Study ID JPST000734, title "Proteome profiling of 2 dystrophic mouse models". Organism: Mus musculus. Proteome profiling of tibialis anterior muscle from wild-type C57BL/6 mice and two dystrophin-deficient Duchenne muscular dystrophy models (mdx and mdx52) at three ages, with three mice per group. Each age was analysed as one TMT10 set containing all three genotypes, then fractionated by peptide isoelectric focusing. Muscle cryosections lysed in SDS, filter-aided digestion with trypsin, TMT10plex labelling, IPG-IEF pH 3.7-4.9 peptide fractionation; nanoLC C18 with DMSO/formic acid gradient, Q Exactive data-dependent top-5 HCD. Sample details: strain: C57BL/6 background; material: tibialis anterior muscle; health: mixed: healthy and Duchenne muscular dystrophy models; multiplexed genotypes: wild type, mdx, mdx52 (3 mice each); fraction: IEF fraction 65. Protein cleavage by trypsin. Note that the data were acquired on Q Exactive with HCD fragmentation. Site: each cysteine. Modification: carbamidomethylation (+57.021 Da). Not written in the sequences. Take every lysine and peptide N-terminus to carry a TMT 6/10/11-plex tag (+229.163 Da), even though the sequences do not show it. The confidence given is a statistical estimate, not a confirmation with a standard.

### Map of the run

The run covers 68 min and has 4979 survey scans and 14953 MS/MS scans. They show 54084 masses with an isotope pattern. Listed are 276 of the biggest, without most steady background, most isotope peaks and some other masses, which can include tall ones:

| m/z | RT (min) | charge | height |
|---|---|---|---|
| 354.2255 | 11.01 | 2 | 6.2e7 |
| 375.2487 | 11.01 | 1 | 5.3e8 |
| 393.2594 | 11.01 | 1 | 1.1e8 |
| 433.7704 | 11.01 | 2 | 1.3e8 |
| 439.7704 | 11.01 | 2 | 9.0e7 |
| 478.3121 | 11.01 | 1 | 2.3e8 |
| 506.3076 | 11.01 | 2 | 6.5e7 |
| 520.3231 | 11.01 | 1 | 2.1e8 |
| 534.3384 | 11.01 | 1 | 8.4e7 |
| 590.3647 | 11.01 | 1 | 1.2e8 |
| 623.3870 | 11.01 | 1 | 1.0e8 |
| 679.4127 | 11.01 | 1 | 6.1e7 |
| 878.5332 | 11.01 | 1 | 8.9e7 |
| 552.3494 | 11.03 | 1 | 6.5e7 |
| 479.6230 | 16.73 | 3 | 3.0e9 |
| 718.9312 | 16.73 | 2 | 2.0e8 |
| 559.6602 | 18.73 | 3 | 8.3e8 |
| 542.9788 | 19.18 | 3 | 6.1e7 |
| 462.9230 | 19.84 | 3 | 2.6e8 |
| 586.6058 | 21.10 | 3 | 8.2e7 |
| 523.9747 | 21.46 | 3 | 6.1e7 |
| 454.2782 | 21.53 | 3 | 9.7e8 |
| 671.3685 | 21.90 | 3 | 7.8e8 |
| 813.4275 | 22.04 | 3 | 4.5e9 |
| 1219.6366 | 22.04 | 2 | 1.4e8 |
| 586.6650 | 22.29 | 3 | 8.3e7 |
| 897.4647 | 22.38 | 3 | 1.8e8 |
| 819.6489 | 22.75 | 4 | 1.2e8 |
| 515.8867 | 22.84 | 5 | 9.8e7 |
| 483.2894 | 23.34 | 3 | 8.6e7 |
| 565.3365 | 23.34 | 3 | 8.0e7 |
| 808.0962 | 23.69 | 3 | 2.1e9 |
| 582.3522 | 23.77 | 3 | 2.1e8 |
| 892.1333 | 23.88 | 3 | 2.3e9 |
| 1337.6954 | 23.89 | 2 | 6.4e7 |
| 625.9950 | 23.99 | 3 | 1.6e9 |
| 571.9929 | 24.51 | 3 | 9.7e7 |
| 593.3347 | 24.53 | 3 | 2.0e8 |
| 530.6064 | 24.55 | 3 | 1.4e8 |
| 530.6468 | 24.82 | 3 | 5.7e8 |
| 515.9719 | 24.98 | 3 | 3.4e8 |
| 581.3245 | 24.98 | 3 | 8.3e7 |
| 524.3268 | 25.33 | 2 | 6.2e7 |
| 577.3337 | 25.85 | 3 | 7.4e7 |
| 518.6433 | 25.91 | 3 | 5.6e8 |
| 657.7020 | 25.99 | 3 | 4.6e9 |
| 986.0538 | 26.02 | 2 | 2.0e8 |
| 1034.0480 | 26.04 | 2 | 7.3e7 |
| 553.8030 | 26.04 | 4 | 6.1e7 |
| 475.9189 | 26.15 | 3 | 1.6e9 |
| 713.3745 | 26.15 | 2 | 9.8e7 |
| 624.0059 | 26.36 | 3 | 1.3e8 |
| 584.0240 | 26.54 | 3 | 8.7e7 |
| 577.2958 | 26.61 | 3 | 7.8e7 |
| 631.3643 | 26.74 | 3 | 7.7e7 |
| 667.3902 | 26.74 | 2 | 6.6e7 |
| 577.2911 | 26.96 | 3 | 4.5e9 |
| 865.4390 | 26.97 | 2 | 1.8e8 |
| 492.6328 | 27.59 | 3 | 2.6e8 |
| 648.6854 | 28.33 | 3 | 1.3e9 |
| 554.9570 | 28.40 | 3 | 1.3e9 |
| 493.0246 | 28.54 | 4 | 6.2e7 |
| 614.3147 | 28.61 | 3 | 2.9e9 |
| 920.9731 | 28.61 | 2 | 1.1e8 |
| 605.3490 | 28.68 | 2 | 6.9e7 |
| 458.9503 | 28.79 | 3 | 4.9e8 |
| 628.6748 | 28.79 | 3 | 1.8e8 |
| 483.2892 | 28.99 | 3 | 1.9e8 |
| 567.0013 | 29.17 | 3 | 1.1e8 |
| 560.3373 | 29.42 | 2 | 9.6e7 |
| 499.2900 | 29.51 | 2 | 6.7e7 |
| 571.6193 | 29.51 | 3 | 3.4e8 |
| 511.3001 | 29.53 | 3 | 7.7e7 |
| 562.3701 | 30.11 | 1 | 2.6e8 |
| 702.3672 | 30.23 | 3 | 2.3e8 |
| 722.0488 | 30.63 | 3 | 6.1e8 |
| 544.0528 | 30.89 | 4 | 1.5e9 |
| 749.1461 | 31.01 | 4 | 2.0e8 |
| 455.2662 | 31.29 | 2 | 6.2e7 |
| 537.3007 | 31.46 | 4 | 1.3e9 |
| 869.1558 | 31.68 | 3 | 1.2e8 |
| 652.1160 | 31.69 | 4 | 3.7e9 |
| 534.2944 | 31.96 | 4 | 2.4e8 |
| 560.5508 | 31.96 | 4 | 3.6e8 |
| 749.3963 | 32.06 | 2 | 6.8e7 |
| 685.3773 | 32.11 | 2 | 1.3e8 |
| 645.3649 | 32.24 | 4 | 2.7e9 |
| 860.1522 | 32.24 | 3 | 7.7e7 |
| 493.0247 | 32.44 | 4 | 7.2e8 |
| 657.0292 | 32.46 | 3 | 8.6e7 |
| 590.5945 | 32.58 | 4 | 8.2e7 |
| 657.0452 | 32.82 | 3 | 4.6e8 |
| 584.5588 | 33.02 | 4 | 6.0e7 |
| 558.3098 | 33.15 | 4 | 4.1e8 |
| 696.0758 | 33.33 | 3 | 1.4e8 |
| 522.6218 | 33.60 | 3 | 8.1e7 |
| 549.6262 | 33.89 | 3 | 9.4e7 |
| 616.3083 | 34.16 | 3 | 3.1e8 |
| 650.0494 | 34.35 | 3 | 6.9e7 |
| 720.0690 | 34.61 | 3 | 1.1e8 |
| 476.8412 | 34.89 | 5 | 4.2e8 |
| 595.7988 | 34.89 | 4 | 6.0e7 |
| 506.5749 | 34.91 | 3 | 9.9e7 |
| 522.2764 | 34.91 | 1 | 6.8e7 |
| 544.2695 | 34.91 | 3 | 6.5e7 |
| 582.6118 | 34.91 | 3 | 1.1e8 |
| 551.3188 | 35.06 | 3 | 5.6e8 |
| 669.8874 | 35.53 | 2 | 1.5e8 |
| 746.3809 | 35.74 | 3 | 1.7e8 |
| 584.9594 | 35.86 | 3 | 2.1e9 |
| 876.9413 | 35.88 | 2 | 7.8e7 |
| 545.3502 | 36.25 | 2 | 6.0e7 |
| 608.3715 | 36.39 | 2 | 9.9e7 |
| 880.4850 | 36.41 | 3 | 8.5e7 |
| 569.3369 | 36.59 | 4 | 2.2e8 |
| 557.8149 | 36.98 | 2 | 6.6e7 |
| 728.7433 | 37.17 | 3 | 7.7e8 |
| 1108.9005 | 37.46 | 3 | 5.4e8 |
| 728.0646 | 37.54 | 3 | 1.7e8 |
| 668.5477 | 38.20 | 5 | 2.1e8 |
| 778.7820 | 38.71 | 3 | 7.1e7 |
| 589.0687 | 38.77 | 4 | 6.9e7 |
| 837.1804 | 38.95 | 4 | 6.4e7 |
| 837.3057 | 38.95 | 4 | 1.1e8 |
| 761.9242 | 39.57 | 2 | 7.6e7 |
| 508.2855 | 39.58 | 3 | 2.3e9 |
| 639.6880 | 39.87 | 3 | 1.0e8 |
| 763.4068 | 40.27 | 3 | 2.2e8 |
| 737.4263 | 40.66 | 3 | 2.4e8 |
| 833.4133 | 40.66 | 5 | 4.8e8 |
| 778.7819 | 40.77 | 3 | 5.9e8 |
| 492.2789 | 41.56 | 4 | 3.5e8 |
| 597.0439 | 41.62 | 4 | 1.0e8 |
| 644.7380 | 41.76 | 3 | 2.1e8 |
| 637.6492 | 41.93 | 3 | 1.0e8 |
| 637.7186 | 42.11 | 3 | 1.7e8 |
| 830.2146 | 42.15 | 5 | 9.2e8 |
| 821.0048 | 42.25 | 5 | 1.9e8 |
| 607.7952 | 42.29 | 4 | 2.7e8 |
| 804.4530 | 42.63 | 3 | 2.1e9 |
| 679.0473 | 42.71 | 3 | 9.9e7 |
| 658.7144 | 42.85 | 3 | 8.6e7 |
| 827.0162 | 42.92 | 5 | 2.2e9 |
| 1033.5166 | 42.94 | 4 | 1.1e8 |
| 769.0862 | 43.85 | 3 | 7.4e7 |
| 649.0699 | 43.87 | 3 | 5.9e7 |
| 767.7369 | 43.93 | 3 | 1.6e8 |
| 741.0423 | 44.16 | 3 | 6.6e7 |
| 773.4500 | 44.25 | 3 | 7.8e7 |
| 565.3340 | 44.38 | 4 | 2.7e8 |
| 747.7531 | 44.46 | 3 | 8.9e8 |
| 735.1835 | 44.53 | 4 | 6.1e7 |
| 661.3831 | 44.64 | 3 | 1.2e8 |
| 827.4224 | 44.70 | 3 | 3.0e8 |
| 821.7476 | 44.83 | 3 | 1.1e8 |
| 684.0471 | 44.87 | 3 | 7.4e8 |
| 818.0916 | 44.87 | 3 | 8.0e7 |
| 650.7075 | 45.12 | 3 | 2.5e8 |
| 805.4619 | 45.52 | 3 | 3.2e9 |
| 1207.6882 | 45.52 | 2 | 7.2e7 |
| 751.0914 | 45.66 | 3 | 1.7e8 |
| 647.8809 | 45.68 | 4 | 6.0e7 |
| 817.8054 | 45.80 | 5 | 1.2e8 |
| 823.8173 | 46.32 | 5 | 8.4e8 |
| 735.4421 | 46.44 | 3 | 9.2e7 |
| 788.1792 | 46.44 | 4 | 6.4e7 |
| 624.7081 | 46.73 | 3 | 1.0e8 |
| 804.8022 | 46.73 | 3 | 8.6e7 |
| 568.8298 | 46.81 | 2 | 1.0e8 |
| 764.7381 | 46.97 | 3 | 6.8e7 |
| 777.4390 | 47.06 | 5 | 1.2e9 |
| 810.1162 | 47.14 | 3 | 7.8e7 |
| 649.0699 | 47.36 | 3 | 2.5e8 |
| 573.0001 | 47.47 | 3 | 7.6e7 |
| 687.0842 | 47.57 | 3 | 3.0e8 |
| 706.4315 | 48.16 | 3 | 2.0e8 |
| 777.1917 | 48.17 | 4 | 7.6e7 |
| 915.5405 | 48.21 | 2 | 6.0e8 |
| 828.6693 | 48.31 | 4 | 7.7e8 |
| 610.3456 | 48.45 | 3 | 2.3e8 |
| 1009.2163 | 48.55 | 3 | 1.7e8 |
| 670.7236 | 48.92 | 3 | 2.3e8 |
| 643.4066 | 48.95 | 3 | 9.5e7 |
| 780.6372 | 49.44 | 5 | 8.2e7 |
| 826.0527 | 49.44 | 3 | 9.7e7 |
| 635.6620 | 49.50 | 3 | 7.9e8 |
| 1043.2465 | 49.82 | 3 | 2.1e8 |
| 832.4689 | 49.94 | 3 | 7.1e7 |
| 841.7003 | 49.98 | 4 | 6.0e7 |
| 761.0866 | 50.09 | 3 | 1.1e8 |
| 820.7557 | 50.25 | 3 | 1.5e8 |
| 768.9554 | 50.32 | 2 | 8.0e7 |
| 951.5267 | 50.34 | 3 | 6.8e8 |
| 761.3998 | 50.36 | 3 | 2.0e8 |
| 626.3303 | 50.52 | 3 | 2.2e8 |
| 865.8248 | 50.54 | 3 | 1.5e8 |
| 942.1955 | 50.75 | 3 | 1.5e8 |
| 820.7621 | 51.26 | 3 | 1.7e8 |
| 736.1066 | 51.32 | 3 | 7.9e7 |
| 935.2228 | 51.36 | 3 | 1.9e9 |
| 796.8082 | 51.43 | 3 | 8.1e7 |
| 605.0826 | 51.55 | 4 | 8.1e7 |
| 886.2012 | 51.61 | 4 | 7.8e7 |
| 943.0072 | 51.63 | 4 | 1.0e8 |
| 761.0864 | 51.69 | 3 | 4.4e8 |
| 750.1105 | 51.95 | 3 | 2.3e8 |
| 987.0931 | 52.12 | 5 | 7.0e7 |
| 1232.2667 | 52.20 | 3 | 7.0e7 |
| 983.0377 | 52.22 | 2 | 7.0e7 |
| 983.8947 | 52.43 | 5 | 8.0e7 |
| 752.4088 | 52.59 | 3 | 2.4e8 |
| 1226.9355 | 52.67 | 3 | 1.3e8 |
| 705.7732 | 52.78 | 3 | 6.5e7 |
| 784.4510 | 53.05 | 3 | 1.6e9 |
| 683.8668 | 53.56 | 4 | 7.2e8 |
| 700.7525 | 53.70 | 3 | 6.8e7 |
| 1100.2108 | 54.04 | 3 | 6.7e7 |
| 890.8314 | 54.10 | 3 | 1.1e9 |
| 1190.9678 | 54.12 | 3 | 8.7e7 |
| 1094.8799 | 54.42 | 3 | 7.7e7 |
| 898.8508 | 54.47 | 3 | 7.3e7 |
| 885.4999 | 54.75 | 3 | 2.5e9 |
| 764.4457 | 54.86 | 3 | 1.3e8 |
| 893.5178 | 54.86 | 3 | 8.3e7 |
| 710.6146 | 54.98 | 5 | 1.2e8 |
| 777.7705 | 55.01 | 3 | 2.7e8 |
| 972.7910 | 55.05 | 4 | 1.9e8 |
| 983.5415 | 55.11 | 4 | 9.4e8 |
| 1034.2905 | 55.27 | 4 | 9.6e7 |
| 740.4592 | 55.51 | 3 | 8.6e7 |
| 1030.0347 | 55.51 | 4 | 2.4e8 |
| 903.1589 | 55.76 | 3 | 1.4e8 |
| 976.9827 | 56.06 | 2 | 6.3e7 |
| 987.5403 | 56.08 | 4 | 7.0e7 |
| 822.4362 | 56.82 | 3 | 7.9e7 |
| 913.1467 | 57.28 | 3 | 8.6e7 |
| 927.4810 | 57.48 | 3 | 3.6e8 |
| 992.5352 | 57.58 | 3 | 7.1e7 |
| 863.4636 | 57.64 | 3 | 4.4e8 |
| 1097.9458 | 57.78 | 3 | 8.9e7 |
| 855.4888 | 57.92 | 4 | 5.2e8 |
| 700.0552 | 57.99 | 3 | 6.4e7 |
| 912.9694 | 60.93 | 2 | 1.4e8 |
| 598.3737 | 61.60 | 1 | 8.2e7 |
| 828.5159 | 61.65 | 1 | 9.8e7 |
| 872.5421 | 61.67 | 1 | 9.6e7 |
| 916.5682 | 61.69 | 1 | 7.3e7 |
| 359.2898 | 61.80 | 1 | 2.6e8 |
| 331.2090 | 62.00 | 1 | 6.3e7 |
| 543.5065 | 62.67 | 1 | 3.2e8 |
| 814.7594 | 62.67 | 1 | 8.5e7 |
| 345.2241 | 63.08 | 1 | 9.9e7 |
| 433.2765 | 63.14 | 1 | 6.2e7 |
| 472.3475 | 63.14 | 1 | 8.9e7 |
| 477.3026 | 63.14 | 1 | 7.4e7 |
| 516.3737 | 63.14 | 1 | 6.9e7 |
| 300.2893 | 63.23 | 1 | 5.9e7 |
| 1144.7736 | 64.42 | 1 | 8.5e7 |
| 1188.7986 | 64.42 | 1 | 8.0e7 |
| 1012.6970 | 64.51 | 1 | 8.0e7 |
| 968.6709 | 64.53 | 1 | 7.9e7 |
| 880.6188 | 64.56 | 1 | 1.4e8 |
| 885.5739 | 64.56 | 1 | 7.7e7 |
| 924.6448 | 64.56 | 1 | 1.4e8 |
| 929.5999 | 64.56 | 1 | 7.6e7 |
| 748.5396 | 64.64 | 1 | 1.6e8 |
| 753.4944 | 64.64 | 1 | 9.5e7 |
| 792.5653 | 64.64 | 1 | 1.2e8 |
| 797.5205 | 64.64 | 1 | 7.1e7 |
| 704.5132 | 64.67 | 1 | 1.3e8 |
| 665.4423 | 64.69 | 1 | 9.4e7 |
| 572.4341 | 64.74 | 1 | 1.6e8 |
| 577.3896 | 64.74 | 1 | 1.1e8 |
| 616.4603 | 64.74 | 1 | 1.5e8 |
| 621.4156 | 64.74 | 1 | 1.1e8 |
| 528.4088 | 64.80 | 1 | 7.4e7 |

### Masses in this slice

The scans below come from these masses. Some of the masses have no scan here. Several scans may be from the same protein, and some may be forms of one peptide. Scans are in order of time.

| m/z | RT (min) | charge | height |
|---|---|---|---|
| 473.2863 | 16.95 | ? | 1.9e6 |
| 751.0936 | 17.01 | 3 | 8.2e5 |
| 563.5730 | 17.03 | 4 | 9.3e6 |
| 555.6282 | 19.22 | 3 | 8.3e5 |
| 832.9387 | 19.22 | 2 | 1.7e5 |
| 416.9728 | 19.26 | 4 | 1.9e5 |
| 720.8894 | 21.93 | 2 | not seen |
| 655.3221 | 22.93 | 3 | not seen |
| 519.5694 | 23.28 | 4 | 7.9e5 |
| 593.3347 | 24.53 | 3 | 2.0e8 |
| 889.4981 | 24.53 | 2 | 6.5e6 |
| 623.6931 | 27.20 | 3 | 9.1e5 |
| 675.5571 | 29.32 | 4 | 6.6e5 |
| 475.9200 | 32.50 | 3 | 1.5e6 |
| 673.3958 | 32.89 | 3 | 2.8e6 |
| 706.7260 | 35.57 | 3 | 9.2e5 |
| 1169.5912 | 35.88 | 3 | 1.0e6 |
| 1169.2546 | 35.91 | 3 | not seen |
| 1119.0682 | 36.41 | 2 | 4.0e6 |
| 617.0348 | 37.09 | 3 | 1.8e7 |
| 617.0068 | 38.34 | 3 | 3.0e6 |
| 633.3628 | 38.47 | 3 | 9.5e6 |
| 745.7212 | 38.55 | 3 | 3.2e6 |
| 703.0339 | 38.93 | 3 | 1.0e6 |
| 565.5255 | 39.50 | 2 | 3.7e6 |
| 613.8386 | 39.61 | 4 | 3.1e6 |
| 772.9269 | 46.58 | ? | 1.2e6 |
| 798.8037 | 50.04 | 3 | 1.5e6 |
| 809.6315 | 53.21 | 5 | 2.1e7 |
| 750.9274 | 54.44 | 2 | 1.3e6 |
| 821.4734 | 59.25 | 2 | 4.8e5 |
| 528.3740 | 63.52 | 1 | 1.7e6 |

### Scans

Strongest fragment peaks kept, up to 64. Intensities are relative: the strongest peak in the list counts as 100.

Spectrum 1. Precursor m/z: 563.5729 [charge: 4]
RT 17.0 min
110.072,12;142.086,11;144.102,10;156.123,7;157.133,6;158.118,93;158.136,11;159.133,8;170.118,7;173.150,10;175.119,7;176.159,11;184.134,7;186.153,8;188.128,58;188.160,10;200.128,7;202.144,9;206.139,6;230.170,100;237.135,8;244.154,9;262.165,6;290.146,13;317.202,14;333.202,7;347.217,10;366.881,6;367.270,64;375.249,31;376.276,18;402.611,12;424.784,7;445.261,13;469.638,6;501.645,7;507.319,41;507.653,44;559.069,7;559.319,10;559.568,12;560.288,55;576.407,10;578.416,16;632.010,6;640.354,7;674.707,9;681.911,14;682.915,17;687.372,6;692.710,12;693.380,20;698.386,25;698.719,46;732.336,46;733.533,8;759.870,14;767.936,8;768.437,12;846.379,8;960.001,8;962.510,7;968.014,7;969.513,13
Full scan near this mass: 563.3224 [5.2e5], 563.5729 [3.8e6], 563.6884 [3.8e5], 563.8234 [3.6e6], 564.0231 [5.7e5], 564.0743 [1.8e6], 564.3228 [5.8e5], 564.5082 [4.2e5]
Ranked matches:
1. SQDGN[Deamidated]NAEKDKK, 95%
Labelled peaks:
230.170: intact tag
367.270: y2^2
560.288: b3
732.336: b5
507.653: y7^3 M+1
507.319: y7^3
376.276: y1
317.202: b1
759.870: b10^2
445.261: b2
402.611: y4^3
559.568: parent-NH3^4 M+1
559.319: parent-NH3^4
733.533: y2
846.379: b6
424.784: y3^2
559.069: parent-H2O^4

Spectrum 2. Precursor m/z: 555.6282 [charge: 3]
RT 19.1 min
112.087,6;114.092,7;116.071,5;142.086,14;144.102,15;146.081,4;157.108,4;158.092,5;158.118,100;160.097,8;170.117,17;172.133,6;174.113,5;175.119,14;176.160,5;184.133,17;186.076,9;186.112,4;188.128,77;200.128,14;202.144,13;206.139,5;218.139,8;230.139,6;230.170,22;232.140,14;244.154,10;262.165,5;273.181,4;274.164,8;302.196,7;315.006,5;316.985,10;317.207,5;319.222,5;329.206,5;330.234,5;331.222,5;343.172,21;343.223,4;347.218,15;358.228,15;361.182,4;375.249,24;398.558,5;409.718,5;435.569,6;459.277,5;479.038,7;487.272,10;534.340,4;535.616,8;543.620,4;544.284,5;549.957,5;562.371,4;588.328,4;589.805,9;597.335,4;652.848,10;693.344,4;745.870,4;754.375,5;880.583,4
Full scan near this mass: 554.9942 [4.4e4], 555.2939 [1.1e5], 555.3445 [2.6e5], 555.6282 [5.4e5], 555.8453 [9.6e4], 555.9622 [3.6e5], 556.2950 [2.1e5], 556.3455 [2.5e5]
Ranked matches:
1. QEPVKPEEGR with a calcium ion in place of two protons (+37.947 Da); the site is not settled, 90%
Labelled peaks:
230.170: intact tag
343.172: y3-H2O
358.228: b1
232.140: y2
175.119: y1
487.272: b2
652.848: b7^2
589.805: y8^2
112.087: immonium R-NH3
330.234: a1
549.957: parent-NH3^3
459.277: a2
158.092: y1-NH3
157.108: y1-H2O
361.182: y3

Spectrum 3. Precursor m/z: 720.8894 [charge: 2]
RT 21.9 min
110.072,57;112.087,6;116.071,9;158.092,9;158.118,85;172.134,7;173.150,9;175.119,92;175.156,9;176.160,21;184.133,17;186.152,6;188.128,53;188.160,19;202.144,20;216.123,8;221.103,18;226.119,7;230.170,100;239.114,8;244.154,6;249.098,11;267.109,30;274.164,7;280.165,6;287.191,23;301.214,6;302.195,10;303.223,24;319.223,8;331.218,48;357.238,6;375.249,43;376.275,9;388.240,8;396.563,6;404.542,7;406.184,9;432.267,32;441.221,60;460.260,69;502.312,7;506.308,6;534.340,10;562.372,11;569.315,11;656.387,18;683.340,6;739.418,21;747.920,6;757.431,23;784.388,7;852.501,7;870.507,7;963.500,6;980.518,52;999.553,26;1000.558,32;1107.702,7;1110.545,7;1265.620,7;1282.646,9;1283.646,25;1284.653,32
Ranked matches:
1. TEPVTLEHER at M+1, 99%
Labelled peaks:
230.170: intact tag
175.119: y1
460.260: b2
441.221: y3
110.072: immonium H
980.518: y8
331.218: b1
432.267: a2
1000.558: b7 M+1
267.109: int(EH)
999.553: b7
303.223: a1
757.431: b5
739.418: b5-H2O
656.387: b4
249.098: int(EH-H2O)
158.092: y1-NH3
239.114: int(EH-CO)
784.388: y6
852.501: b6-H2O
870.507: b6
112.087: immonium R-NH3
683.340: y5
963.500: y8-NH3

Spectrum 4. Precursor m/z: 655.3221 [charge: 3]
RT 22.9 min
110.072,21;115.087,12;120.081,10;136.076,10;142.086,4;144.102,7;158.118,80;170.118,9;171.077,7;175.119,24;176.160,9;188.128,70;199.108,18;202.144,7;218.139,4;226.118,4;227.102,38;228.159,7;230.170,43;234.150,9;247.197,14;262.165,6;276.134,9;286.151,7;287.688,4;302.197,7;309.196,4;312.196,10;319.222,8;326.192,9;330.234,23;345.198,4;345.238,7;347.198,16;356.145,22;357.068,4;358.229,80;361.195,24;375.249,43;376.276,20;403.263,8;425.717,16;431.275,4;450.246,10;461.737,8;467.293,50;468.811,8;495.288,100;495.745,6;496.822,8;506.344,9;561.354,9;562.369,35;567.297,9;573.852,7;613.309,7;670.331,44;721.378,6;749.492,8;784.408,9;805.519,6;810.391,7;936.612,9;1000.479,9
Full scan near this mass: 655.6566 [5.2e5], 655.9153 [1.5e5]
Ranked matches:
1. QHPEEASERGYFQR at M+1, 90%
Labelled peaks:
495.288: b2
358.229: b1
467.293: a2
670.331: y5
230.170: intact tag
175.119: y1
361.195: b4^2
330.234: a1
356.145: int(PEE)
110.072: immonium H
425.717: b5^2
120.081: immonium F
450.246: y3
136.076: immonium Y
286.151: y2-NH3
613.309: y4
495.745: b7-H2O^2
721.378: b4

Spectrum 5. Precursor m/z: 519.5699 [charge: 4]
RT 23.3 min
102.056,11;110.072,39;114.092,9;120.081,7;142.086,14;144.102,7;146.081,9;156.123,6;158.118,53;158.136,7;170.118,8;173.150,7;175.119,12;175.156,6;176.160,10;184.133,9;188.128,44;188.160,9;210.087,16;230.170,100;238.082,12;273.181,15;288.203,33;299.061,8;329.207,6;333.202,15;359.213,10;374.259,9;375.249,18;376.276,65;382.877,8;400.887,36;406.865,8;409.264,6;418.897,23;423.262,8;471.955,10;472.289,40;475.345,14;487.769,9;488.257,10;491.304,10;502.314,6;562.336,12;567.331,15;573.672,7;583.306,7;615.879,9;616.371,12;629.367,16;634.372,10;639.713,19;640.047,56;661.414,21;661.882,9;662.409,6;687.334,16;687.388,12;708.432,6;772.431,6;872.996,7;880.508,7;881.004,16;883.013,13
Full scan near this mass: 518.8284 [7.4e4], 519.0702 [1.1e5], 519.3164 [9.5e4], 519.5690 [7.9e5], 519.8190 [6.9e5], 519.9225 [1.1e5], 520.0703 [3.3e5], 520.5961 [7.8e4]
Ranked matches:
1. EEKPKDVADK, 85%
Labelled peaks:
230.170: intact tag
376.276: y1
472.289: b6^3
661.414: y4
567.331: b9^3
562.336: y3
102.056: immonium E
359.213: b1
491.304: y2
488.257: b2
615.879: y7^2
423.262: b3^2

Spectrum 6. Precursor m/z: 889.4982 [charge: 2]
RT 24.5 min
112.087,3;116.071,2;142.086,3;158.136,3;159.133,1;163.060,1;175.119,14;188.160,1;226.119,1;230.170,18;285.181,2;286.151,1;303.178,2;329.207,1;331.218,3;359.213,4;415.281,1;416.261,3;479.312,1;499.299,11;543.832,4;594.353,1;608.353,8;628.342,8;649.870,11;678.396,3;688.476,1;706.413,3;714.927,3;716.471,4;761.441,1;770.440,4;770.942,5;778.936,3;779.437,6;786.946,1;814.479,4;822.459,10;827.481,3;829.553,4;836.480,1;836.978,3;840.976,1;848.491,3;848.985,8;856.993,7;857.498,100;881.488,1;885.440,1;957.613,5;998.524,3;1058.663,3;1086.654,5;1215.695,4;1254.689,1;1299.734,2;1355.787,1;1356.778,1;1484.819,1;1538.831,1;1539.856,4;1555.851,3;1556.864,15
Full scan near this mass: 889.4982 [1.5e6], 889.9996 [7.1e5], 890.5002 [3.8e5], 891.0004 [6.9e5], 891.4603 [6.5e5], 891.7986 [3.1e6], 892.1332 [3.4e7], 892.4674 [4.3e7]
Ranked matches:
1. EKLQEEM[Oxidation]LQR, 99%
Labelled peaks:
857.498: parent-CH4SO^2
230.170: intact tag
175.119: y1
499.299: y4-CH4SO
628.342: y5-CH4SO
608.353: b6^2
957.613: b4
1086.654: b5
716.471: b2
543.832: b5^2
829.553: b3
1215.695: b6
359.213: b1
331.218: a1
416.261: y3
112.087: immonium R-NH3
998.524: y8-CH4SO
1058.663: a5
303.178: y2
885.440: y7-CH4SO
286.151: y2-NH3
1355.787: y9-CH4SO
688.476: a2

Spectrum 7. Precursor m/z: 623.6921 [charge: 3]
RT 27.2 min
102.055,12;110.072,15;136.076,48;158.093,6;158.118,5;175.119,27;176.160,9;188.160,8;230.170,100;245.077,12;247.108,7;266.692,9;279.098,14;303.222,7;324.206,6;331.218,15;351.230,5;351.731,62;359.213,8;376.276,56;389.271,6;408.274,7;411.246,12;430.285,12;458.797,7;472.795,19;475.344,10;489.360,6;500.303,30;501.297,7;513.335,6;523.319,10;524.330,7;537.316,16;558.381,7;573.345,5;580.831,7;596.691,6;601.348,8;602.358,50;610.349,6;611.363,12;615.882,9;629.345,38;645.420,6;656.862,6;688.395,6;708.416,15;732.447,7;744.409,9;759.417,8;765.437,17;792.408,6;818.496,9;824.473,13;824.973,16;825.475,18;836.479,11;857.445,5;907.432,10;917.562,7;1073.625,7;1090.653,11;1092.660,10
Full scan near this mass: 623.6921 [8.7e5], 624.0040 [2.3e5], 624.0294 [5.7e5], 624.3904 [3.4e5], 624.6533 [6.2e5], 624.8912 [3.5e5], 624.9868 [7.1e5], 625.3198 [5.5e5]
Ranked matches:
1. KDIEESSM[Oxidation]VK, 99%
Labelled peaks:
230.170: intact tag
351.731: b2^2
376.276: y1
602.358: parent-CH4SO^3
472.795: b4^2
537.316: b5^2
102.055: immonium E
475.344: y2
732.447: y5-CH4SO
1073.625: b5
408.274: b3^2
558.381: y3-CH4SO
580.831: b6^2

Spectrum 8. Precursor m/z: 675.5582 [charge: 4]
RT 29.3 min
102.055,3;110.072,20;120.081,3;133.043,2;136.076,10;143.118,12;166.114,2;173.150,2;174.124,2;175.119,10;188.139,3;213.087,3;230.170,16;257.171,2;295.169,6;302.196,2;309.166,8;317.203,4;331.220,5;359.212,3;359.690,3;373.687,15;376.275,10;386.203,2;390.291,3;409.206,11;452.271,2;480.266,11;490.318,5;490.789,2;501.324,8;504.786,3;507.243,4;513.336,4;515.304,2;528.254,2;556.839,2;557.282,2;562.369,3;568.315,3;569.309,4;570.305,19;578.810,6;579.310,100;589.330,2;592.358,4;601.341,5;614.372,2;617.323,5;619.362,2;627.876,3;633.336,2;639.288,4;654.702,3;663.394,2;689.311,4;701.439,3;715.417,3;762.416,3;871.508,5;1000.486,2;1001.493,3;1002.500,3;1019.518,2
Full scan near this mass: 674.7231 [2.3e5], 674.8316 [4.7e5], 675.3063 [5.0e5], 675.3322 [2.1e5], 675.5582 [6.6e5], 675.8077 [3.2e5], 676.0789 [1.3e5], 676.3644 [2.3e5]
Ranked matches:
1. SYHEAYEPDYGGGYSPSYDRR at M+1, 80%
Labelled peaks:
110.072: immonium H
230.170: intact tag
373.687: b4^2
409.206: b5^2
480.266: b2
136.076: immonium Y
175.119: y1
309.166: b3^2
331.220: y2
617.323: b3
689.311: y12^2
317.203: b1
102.055: immonium E
452.271: a2
166.114: y2^2
589.330: a3

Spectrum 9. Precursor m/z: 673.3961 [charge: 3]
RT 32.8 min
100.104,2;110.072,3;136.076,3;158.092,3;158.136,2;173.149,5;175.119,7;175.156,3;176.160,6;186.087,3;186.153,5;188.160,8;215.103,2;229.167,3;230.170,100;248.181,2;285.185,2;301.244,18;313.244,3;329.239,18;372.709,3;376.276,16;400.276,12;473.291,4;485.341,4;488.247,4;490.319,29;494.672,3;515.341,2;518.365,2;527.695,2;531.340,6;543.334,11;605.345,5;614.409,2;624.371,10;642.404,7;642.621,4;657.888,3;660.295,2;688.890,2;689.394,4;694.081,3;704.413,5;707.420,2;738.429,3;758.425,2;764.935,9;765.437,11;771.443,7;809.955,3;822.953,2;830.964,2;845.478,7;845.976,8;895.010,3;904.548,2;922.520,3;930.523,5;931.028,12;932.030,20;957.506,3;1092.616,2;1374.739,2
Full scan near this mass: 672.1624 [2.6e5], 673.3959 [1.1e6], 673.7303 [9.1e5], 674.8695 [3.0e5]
Ranked matches:
1. VAE[Methyl]VEGEKVDNK, 90%
Labelled peaks:
230.170: intact tag
490.319: y2
329.239: b1
301.244: a1
376.276: y1
400.276: b2
765.437: b10^2 M+1
543.334: b3
624.371: y7^2
764.935: b10^2
845.976: y11^2 M+1
845.478: y11^2
642.404: b4
771.443: b5
531.340: y5^2
605.345: y3
704.413: y4
473.291: y2-NH3
689.394: y8^2 M+1
657.888: b8^2
809.955: y10^2
957.506: b7
738.429: y9^2
215.103: int(AE[Methyl])
614.409: a4
688.890: y8^2
707.420: b9^2
515.341: a3

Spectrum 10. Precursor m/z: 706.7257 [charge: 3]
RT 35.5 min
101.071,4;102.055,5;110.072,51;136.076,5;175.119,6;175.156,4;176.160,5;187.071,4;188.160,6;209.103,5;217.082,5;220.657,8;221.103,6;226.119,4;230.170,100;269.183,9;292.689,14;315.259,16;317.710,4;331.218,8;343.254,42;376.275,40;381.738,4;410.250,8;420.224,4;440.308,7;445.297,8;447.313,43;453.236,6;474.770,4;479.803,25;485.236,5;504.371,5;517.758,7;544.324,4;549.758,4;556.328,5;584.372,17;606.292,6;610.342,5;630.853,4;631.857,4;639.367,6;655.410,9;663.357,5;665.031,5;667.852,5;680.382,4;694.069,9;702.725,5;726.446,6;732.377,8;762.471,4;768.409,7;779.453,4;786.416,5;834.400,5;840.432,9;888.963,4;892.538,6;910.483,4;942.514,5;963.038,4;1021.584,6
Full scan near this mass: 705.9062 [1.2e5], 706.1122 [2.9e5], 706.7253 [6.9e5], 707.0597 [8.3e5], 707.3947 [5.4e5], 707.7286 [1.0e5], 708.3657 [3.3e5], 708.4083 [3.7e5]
Ranked matches:
1. LPPPQGELDSEAAHAK, 99%
Labelled peaks:
230.170: intact tag
110.072: immonium H
447.313: y2
343.254: b1
376.275: y1
584.372: y3
315.259: a1
292.689: y3^2
655.410: y4
440.308: b2
606.292: int(PPPQGE)
726.446: y5
102.055: immonium E
942.514: y7
762.471: b5
420.224: int(PPPQ)
101.071: immonium Q

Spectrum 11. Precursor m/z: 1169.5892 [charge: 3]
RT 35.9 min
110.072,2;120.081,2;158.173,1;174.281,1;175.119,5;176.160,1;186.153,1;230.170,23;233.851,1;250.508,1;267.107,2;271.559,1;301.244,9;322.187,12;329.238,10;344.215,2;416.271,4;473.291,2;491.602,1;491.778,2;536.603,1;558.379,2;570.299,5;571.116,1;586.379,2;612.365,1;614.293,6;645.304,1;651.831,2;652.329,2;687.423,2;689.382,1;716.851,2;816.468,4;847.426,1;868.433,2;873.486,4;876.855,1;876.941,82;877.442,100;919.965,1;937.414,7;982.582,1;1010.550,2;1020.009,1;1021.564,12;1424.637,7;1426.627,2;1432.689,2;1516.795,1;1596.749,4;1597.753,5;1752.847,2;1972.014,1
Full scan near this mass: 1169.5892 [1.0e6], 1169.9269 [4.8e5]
Ranked matches:
1. VM[Oxidation]EGLEAFDDLMRHSHIQPWYLRMER at M+2, 40%
2. VMEGLEAFDDLM[Oxidation]RHSHIQPWYLRMER at M+2, 10%
Localization is not certain.
Labelled peaks, taking the likeliest candidate:
230.170: intact tag
329.238: b1
301.244: a1
175.119: y1
1597.753: b12 M+1
1596.749: b12
868.433: y13-NH3^2
110.072: immonium H
1752.847: b13
120.081: immonium F
847.426: int(PWYLRM)

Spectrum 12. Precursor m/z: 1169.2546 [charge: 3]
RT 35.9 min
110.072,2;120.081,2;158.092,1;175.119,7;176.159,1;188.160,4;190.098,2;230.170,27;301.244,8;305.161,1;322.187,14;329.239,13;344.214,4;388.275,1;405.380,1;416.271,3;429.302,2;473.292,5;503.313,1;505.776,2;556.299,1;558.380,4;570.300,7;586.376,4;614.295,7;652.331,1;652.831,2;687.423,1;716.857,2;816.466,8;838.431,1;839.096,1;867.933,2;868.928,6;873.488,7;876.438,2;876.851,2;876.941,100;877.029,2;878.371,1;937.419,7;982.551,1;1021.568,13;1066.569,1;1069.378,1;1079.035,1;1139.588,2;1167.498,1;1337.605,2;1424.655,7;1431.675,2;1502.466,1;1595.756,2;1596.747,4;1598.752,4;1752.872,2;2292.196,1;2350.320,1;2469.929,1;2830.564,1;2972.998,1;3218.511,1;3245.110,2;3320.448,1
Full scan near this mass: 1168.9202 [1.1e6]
Ranked matches:
1. VM[Oxidation]EGLEAFDDLMRHSHIQPWYLRMER at M+1, 25%
2. VMEGLEAFDDLM[Oxidation]RHSHIQPWYLRMER at M+1, 10%
Localization is not certain.
Labelled peaks, taking the likeliest candidate:
876.941: b13^2
230.170: intact tag
329.239: b1
301.244: a1
175.119: y1
1596.747: b12
110.072: immonium H
1752.872: b13
867.933: b13-H2O^2
120.081: immonium F
158.092: y1-NH3

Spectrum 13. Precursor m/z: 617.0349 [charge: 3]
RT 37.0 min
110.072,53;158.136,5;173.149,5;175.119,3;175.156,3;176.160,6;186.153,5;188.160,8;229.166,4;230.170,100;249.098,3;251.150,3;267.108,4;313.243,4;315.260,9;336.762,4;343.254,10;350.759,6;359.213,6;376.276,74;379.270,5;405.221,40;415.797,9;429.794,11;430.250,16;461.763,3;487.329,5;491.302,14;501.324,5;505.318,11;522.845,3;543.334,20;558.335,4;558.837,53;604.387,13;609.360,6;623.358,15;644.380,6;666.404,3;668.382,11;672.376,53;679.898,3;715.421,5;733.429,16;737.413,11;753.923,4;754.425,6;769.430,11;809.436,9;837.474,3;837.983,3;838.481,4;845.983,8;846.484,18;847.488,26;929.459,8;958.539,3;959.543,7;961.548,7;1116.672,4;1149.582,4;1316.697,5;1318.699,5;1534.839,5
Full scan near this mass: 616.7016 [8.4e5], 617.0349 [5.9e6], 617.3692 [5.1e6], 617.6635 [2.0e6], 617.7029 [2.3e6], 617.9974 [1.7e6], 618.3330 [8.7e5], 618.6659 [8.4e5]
Ranked matches:
1. LKGTE[Methyl]DELDK, 85%
Labelled peaks:
230.170: intact tag
376.276: y1
558.837: b6^2
733.429: y4
623.358: b7^2
491.302: y2
604.387: y3
429.794: b4^2
737.413: b9^2
343.254: b1
315.260: a1
350.759: b2^2
754.425: y9^2 M+1
501.324: b5^2
715.421: y4-H2O
379.270: b3^2
1149.582: y8
753.923: y9^2
1116.672: b6
679.898: b8^2

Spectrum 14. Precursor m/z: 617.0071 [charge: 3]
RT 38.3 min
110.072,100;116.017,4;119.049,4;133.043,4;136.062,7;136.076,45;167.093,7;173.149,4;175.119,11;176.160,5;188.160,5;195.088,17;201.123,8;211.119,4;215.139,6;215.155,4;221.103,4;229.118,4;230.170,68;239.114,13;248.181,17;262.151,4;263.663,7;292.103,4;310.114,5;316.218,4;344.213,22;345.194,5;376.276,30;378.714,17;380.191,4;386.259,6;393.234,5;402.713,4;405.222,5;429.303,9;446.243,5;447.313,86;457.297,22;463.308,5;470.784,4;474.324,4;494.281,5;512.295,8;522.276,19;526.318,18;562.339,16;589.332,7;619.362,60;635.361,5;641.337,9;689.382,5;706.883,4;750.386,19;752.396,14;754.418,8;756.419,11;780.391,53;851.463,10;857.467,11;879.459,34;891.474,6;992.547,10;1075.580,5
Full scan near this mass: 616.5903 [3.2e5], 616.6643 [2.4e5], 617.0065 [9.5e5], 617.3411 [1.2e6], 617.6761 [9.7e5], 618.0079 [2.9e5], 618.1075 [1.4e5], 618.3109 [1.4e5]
Ranked matches:
1. NICYVITHGDAK, 99%
Labelled peaks:
110.072: immonium H
447.313: y2
230.170: intact tag
619.362: y4
780.391: b4
136.076: immonium Y
879.459: b5
376.276: y1
344.213: b1
457.297: b2
195.088: int(HG)
378.714: y5^2
562.339: y3
752.396: a4
239.114: int(TH)
756.419: y5
857.467: y6
992.547: b6
851.463: a5
429.303: a2
589.332: a3
167.093: int(HG-CO)
215.139: int(IT)
310.114: int(HGD)
1075.580: b7-H2O
211.119: int(TH-CO)
316.218: a1
133.043: immonium C(cam)
221.103: int(TH-H2O)

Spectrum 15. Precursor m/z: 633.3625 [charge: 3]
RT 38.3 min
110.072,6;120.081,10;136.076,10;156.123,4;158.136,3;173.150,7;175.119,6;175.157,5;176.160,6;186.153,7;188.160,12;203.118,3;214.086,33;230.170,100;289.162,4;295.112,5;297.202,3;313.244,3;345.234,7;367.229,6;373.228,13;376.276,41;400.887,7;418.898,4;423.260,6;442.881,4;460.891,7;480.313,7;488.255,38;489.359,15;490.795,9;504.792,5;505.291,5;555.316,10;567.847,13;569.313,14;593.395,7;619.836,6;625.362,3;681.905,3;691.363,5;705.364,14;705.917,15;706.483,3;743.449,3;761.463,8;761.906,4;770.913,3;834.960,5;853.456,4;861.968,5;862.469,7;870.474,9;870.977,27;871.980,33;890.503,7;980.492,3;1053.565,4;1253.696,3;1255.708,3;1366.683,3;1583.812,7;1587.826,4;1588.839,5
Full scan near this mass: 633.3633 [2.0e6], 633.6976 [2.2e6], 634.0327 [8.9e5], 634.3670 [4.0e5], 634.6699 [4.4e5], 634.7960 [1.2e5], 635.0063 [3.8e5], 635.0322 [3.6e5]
Ranked matches:
1. E[Methyl]DKYEEE[Methyl]IK, 45%
2. E[Methyl]DKYEE[Methyl]EIK, 40%
Localization is not certain.
Labelled peaks, taking the likeliest candidate:
230.170: intact tag
376.276: y1
488.255: b2
705.917: y7^2
489.359: y2
569.313: b5^2
705.364: b7^2
373.228: b1
136.076: immonium Y
761.463: y4
890.503: y5
345.234: a1
423.260: b3^2
505.291: b4^2 M+1
504.792: b4^2
1053.565: y6
761.906: b8^2
743.449: y4-H2O

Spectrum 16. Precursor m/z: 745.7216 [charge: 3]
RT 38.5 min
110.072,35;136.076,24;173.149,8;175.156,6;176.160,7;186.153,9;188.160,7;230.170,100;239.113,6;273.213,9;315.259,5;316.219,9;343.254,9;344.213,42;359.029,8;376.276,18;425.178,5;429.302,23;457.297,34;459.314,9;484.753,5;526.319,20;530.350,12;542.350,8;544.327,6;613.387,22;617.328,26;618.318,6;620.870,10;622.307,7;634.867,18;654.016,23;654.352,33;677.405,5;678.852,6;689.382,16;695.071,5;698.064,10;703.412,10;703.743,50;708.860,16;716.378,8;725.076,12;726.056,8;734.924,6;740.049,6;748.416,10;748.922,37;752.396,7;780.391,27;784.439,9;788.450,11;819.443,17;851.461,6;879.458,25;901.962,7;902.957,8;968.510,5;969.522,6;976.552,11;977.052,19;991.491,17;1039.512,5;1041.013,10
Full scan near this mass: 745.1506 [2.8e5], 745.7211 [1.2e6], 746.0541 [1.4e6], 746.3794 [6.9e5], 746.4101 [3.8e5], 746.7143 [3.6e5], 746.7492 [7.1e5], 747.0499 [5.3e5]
Ranked matches: unassigned

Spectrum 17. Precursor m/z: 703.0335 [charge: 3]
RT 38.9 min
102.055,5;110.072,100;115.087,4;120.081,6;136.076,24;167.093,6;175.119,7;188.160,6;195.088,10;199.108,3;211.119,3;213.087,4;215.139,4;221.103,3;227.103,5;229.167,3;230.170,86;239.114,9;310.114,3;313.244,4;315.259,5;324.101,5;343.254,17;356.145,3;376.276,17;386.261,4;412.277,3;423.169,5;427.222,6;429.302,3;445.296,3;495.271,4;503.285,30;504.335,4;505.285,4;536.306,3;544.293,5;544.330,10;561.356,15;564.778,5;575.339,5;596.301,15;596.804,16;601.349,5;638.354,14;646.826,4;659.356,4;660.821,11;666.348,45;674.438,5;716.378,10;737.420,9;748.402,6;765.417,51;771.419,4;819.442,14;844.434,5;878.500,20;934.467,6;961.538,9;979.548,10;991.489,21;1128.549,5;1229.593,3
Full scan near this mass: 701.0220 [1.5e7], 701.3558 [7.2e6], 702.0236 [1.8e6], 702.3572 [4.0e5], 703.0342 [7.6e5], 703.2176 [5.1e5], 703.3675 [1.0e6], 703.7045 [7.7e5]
Ranked matches:
1. ICYVITHGDAKDQE, 99%
Labelled peaks:
110.072: immonium H
230.170: intact tag
765.417: b4
666.348: b3
503.285: b2
136.076: immonium Y
991.489: y7
878.500: b5
343.254: b1
638.354: a3
819.442: y5
979.548: b6
544.330: int(DAK)
195.088: int(HG)
737.420: a4
239.114: int(TH)
961.538: b6-H2O
167.093: int(HG-CO)
934.467: y6
748.402: y4
315.259: a1
1128.549: y8
601.349: int(KDQ)
324.101: int(CY)
102.055: immonium E
423.169: int(CYV)
564.778: y8^2
215.139: int(IT)
659.356: int(DAKD)
429.302: int(AK)
1229.593: y9
211.119: int(TH-CO)
310.114: int(HGD)
221.103: int(TH-H2O)

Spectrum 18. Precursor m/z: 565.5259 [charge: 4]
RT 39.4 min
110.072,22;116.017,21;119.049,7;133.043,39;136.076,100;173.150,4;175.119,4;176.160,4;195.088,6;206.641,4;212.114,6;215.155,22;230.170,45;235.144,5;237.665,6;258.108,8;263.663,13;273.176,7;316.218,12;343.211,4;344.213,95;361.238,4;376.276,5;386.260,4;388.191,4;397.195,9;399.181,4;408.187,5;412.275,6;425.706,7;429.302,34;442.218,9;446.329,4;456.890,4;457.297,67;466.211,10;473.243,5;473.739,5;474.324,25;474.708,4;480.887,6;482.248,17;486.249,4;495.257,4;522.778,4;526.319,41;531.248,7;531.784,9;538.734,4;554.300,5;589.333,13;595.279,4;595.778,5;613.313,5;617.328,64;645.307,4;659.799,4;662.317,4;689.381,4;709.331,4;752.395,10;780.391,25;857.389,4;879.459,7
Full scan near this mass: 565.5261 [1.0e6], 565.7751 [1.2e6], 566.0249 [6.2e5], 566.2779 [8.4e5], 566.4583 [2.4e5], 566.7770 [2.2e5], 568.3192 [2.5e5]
Ranked matches:
1. NICYVITHGDAKDQE, carrying a calcium ion in place of two protons (+37.947 Da) at an undetermined site, 40%
Labelled peaks:
136.076: immonium Y
344.213: b1
457.297: b2
617.328: b3
230.170: intact tag
133.043: immonium C(cam)
429.302: a2
780.391: b4
110.072: immonium H
589.333: a3
316.218: a1
752.395: a4
258.108: y2-H2O
879.459: b5
195.088: int(HG)
857.389: y5

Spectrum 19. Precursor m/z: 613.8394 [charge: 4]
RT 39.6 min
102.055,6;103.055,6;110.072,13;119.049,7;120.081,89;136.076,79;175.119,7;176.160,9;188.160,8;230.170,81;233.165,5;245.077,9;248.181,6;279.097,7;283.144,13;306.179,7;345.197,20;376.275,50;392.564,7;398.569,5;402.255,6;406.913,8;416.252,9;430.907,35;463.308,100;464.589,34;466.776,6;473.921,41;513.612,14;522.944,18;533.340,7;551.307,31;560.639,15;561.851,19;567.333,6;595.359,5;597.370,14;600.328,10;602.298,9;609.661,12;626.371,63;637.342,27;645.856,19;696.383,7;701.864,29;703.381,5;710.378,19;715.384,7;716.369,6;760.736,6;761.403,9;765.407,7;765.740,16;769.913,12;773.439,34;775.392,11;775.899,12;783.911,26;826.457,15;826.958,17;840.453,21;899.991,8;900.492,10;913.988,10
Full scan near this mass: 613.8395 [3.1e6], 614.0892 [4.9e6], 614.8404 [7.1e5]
Ranked matches:
1. DKETSRDEFIFYSK, 99%
Labelled peaks:
463.308: y2
120.081: immonium F
230.170: intact tag
136.076: immonium Y
626.371: y3
376.275: y1
473.921: b8^3
430.907: b7^3
773.439: y4
701.864: b8-NH3^2
637.342: b7-NH3^2
783.911: b9^2
840.453: b10^2
345.197: b1
710.378: b8^2
645.856: b7^2
522.944: b9^3
560.639: b10^3
609.661: b11^3
775.899: b9-NH3^2 M+1
775.392: b9-NH3^2
913.988: b11^2
416.252: b3^2
245.077: int(DE)
392.564: b6^3
466.776: b4^2
102.055: immonium E
703.381: y13^3

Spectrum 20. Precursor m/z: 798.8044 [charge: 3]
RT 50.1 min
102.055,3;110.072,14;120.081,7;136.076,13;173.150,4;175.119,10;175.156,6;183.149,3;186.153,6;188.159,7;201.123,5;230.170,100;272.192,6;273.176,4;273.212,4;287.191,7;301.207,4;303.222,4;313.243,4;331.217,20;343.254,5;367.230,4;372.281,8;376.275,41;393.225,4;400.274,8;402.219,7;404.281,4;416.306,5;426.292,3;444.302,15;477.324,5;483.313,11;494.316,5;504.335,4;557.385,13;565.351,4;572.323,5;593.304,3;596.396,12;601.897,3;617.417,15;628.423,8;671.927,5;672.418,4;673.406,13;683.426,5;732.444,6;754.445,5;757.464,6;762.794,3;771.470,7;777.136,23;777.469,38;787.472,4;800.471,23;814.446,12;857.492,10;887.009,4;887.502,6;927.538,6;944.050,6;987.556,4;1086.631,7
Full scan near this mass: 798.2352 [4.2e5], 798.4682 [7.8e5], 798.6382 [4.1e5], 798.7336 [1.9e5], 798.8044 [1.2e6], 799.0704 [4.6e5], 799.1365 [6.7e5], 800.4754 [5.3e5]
Ranked matches:
1. TILAETEGM[Oxidation]LKDLQK at M+1, 99%
Labelled peaks:
230.170: intact tag
376.275: y1
777.469: parent-CH4SO^3 M+1
777.136: parent-CH4SO^3
331.217: b1
444.302: b2
617.417: y3
557.385: b3
628.423: b4
732.444: y4
757.464: b5
416.306: a2
504.335: y2
987.556: b7
303.222: a1
601.897: y6^2
426.292: b2-H2O
102.055: immonium E

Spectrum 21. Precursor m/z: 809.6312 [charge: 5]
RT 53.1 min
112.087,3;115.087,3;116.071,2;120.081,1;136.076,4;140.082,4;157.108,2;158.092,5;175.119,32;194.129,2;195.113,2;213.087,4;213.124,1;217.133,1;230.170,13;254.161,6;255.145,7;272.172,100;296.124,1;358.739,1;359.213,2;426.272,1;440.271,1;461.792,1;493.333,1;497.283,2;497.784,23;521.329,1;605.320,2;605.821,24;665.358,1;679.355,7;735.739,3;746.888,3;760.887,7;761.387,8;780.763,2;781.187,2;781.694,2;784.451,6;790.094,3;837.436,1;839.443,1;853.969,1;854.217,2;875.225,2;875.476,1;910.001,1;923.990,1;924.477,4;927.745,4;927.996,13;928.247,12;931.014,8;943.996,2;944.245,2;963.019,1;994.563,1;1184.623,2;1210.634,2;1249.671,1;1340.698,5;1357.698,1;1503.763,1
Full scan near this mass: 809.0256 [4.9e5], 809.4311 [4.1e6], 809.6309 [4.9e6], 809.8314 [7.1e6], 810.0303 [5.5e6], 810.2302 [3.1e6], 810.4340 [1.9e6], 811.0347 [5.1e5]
Ranked matches:
1. EKYDTDFYVLDKYPLAVRPFYTM[Oxidation]PDPR at M+1, 70%
2. EKYDTDFYVLDKYP[Oxidation]LAVRPFYTMPDPR at M+1, 5%
3. EKYDTDFYVLDKYPLAVRP[Oxidation]FYTMPDPR at M+1, 5%
4. EKYDTDFYVLDKYPLAVRPFYTMP[Oxidation]DPR at M+1, 5%
Localization is not certain.
Labelled peaks, taking the likeliest candidate:
272.172: y2
175.119: y1
605.821: b6^2
497.784: b4^2
230.170: intact tag
761.387: b8^2 M+1
760.887: b8^2
679.355: b7^2
255.145: y2-NH3
254.161: y2-H2O
158.092: y1-NH3
924.477: b11^2
136.076: immonium Y
213.087: int(PD)
790.094: b13^3
735.739: b12^3
112.087: immonium R-NH3
157.108: y1-H2O
359.213: b1
1210.634: b6
521.329: int(KY)
493.333: int(KY-CO)
358.739: b2^2
120.081: immonium F
1357.698: b7
994.563: b4
440.271: b3^2

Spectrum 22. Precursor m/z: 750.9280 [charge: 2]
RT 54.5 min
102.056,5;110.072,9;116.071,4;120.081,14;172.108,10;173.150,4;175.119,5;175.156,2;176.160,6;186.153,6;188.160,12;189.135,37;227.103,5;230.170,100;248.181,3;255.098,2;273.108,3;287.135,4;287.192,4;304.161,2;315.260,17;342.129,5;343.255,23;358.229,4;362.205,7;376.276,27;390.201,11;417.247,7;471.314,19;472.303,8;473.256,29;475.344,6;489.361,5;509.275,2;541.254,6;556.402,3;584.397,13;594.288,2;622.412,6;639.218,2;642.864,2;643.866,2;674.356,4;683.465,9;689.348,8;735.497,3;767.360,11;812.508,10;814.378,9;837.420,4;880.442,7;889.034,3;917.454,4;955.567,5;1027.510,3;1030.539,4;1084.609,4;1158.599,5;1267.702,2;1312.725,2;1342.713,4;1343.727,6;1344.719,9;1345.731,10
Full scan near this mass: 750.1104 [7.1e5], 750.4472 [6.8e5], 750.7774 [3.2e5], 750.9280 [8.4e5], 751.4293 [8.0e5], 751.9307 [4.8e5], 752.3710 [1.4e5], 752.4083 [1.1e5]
Ranked matches:
1. IQLVEE[Methyl]ELDR[Methyl], 85%
Labelled peaks:
230.170: intact tag
189.135: y1
343.255: b1
471.314: b2
315.260: a1
584.397: b3
812.508: b5
172.108: y1-NH3
683.465: b4
689.348: y5
417.247: y3
102.056: immonium E
955.567: b6
1158.599: y9
917.454: y7
1030.539: y8
287.135: y2-NH3
1084.609: b7
556.402: a3
1312.725: b9
304.161: y2

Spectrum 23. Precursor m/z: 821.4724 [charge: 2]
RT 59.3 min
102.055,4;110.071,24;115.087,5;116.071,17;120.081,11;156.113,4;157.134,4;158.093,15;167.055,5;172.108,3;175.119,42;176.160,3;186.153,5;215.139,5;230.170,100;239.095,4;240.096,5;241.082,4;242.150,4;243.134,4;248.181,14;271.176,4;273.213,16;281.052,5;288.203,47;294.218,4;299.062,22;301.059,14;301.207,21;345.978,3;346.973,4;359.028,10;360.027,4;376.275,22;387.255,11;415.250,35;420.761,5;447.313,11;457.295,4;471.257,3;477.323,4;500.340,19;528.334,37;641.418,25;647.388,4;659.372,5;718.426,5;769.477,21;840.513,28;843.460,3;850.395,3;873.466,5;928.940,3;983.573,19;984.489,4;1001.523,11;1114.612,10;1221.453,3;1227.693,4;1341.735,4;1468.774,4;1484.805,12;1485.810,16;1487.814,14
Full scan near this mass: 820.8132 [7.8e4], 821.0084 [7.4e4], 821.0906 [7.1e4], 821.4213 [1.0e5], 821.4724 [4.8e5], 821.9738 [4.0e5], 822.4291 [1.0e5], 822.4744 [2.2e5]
Ranked matches:
1. ANLLQAE[Methyl]VE[Methyl]ELR, 45%
2. ANLLQAE[Methyl]VEE[Methyl]LR, 45%
Localization is not certain.
Labelled peaks, taking the likeliest candidate:
230.170: intact tag
288.203: y2
175.119: y1
528.334: b3
415.250: b2
840.513: b6
641.418: b4
301.207: b1
769.477: b5
500.340: a3
983.573: b7
273.213: a1
158.093: y1-NH3
1001.523: y8
387.255: a2
1114.612: y9
215.139: int(E[Methyl]V-CO)
659.372: y5
873.466: y7
102.055: immonium E
1227.693: y10
242.150: int(LQ)
271.176: y2-NH3
243.134: int(E[Methyl]V)
1341.735: y11

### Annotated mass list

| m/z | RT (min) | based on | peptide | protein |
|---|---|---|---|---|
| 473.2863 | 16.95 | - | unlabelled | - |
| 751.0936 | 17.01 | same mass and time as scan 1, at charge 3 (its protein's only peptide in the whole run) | SQDGN[Deamidated]NAEKDKK | Stac3 (rests on one peptide) |
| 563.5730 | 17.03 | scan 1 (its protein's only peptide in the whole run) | SQDGN[Deamidated]NAEKDKK | Stac3 (rests on one peptide) |
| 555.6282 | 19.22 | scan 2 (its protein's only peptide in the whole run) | QEPVKPEEGR, carrying a calcium ion in place of two protons (+37.947 Da) at an undetermined site | Rhoa (rests on one peptide) |
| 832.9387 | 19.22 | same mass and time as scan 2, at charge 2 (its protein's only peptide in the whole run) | QEPVKPEEGR, carrying a calcium ion in place of two protons (+37.947 Da) at an undetermined site | Rhoa (rests on one peptide) |
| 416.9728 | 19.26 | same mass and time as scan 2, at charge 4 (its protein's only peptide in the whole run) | QEPVKPEEGR plus a calcium ion in place of two protons (+37.947 Da), site not determined | Rhoa (rests on one peptide) |
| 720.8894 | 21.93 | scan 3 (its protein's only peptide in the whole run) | TEPVTLEHER at M+1 | Abhd12 (rests on one peptide) |
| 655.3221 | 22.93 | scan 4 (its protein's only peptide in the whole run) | QHPEEASERGYFQR at M+1 | Tjp1 (rests on one peptide) |
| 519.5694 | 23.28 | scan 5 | EEKPKDVADK | Nefm |
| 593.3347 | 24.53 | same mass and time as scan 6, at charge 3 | EKLQEEM[Oxidation]LQR | Vim |
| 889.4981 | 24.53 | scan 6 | EKLQEEM[Oxidation]LQR | Vim |
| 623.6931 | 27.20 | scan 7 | KDIEESSM[Oxidation]VK | Nefm |
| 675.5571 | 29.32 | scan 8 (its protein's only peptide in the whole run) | SYHEAYEPDYGGGYSPSYDRR at M+1 (uncertain) | Tjp2, if the peptide is right (rests on one peptide) |
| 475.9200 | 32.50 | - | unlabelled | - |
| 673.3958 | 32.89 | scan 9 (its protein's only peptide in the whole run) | VAE[Methyl]VEGEKVDNK | Letm1 (rests on one peptide) |
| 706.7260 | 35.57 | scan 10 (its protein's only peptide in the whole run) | LPPPQGELDSEAAHAK | Ccdc86 (rests on one peptide) |
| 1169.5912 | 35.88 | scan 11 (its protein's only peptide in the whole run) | VM[Oxidation]EGLEAFDDLMRHSHIQPWYLRMER at M+2 (only a guess) | Ptges2, if the peptide is right (rests on one peptide) |
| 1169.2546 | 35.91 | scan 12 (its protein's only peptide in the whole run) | VM[Oxidation]EGLEAFDDLMRHSHIQPWYLRMER at M+1 (only a guess) | Ptges2, if the peptide is right (rests on one peptide) |
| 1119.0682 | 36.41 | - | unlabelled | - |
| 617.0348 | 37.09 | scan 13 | LKGTE[Methyl]DELDK | Tpm1 (or a close relative) |
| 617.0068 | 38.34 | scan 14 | NICYVITHGDAK | Myl11 |
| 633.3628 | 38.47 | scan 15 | E[Methyl]DKYEEE[Methyl]IK (site uncertain) | Tpm1 (or a close relative) |
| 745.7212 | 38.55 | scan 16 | unlabelled | - |
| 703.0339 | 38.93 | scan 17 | ICYVITHGDAKDQE | Myl11 |
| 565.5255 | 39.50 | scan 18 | NICYVITHGDAKDQE, carrying a calcium ion in place of two protons (+37.947 Da) at an undetermined site (only a guess) | Myl11, if the peptide is right |
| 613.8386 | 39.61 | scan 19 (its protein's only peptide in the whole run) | DKETSRDEFIFYSK | Uckl1 (rests on one peptide) |
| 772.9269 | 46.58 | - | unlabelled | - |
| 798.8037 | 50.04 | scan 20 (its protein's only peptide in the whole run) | TILAETEGM[Oxidation]LKDLQK at M+1 | Rrbp1 (rests on one peptide) |
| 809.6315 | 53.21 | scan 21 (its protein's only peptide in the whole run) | EKYDTDFYVLDKYPLAVRPFYTM[Oxidation]PDPR at M+1 (site uncertain) | Dars1 (rests on one peptide) |
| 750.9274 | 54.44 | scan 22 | IQLVEE[Methyl]ELDR[Methyl] | Tpm1 (or a close relative) |
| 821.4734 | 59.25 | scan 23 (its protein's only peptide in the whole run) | ANLLQAE[Methyl]VE[Methyl]ELR (site uncertain) | Myh3 (rests on one peptide) |
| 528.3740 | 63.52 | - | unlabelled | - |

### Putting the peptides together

- Scans 5 and 7: 2 peptides of Neurofilament medium polypeptide (Nefm, P08553). These scans cover residues 206-215 and 655-664 of its 848 residues.
- Scans 13, 15 and 22: 3 peptides of Tropomyosin alpha-1 chain (Tpm1, P58771). These scans cover residues 50-59, 92-101 and 218-226 of its 284 residues. Each could also come from a close relative.
- Scans 14 and 17: 2 peptides of Myosin regulatory light chain 11 (Myl11, P97457). These scans cover residues 155-169 of its 169 residues. Scan 18 may belong here too.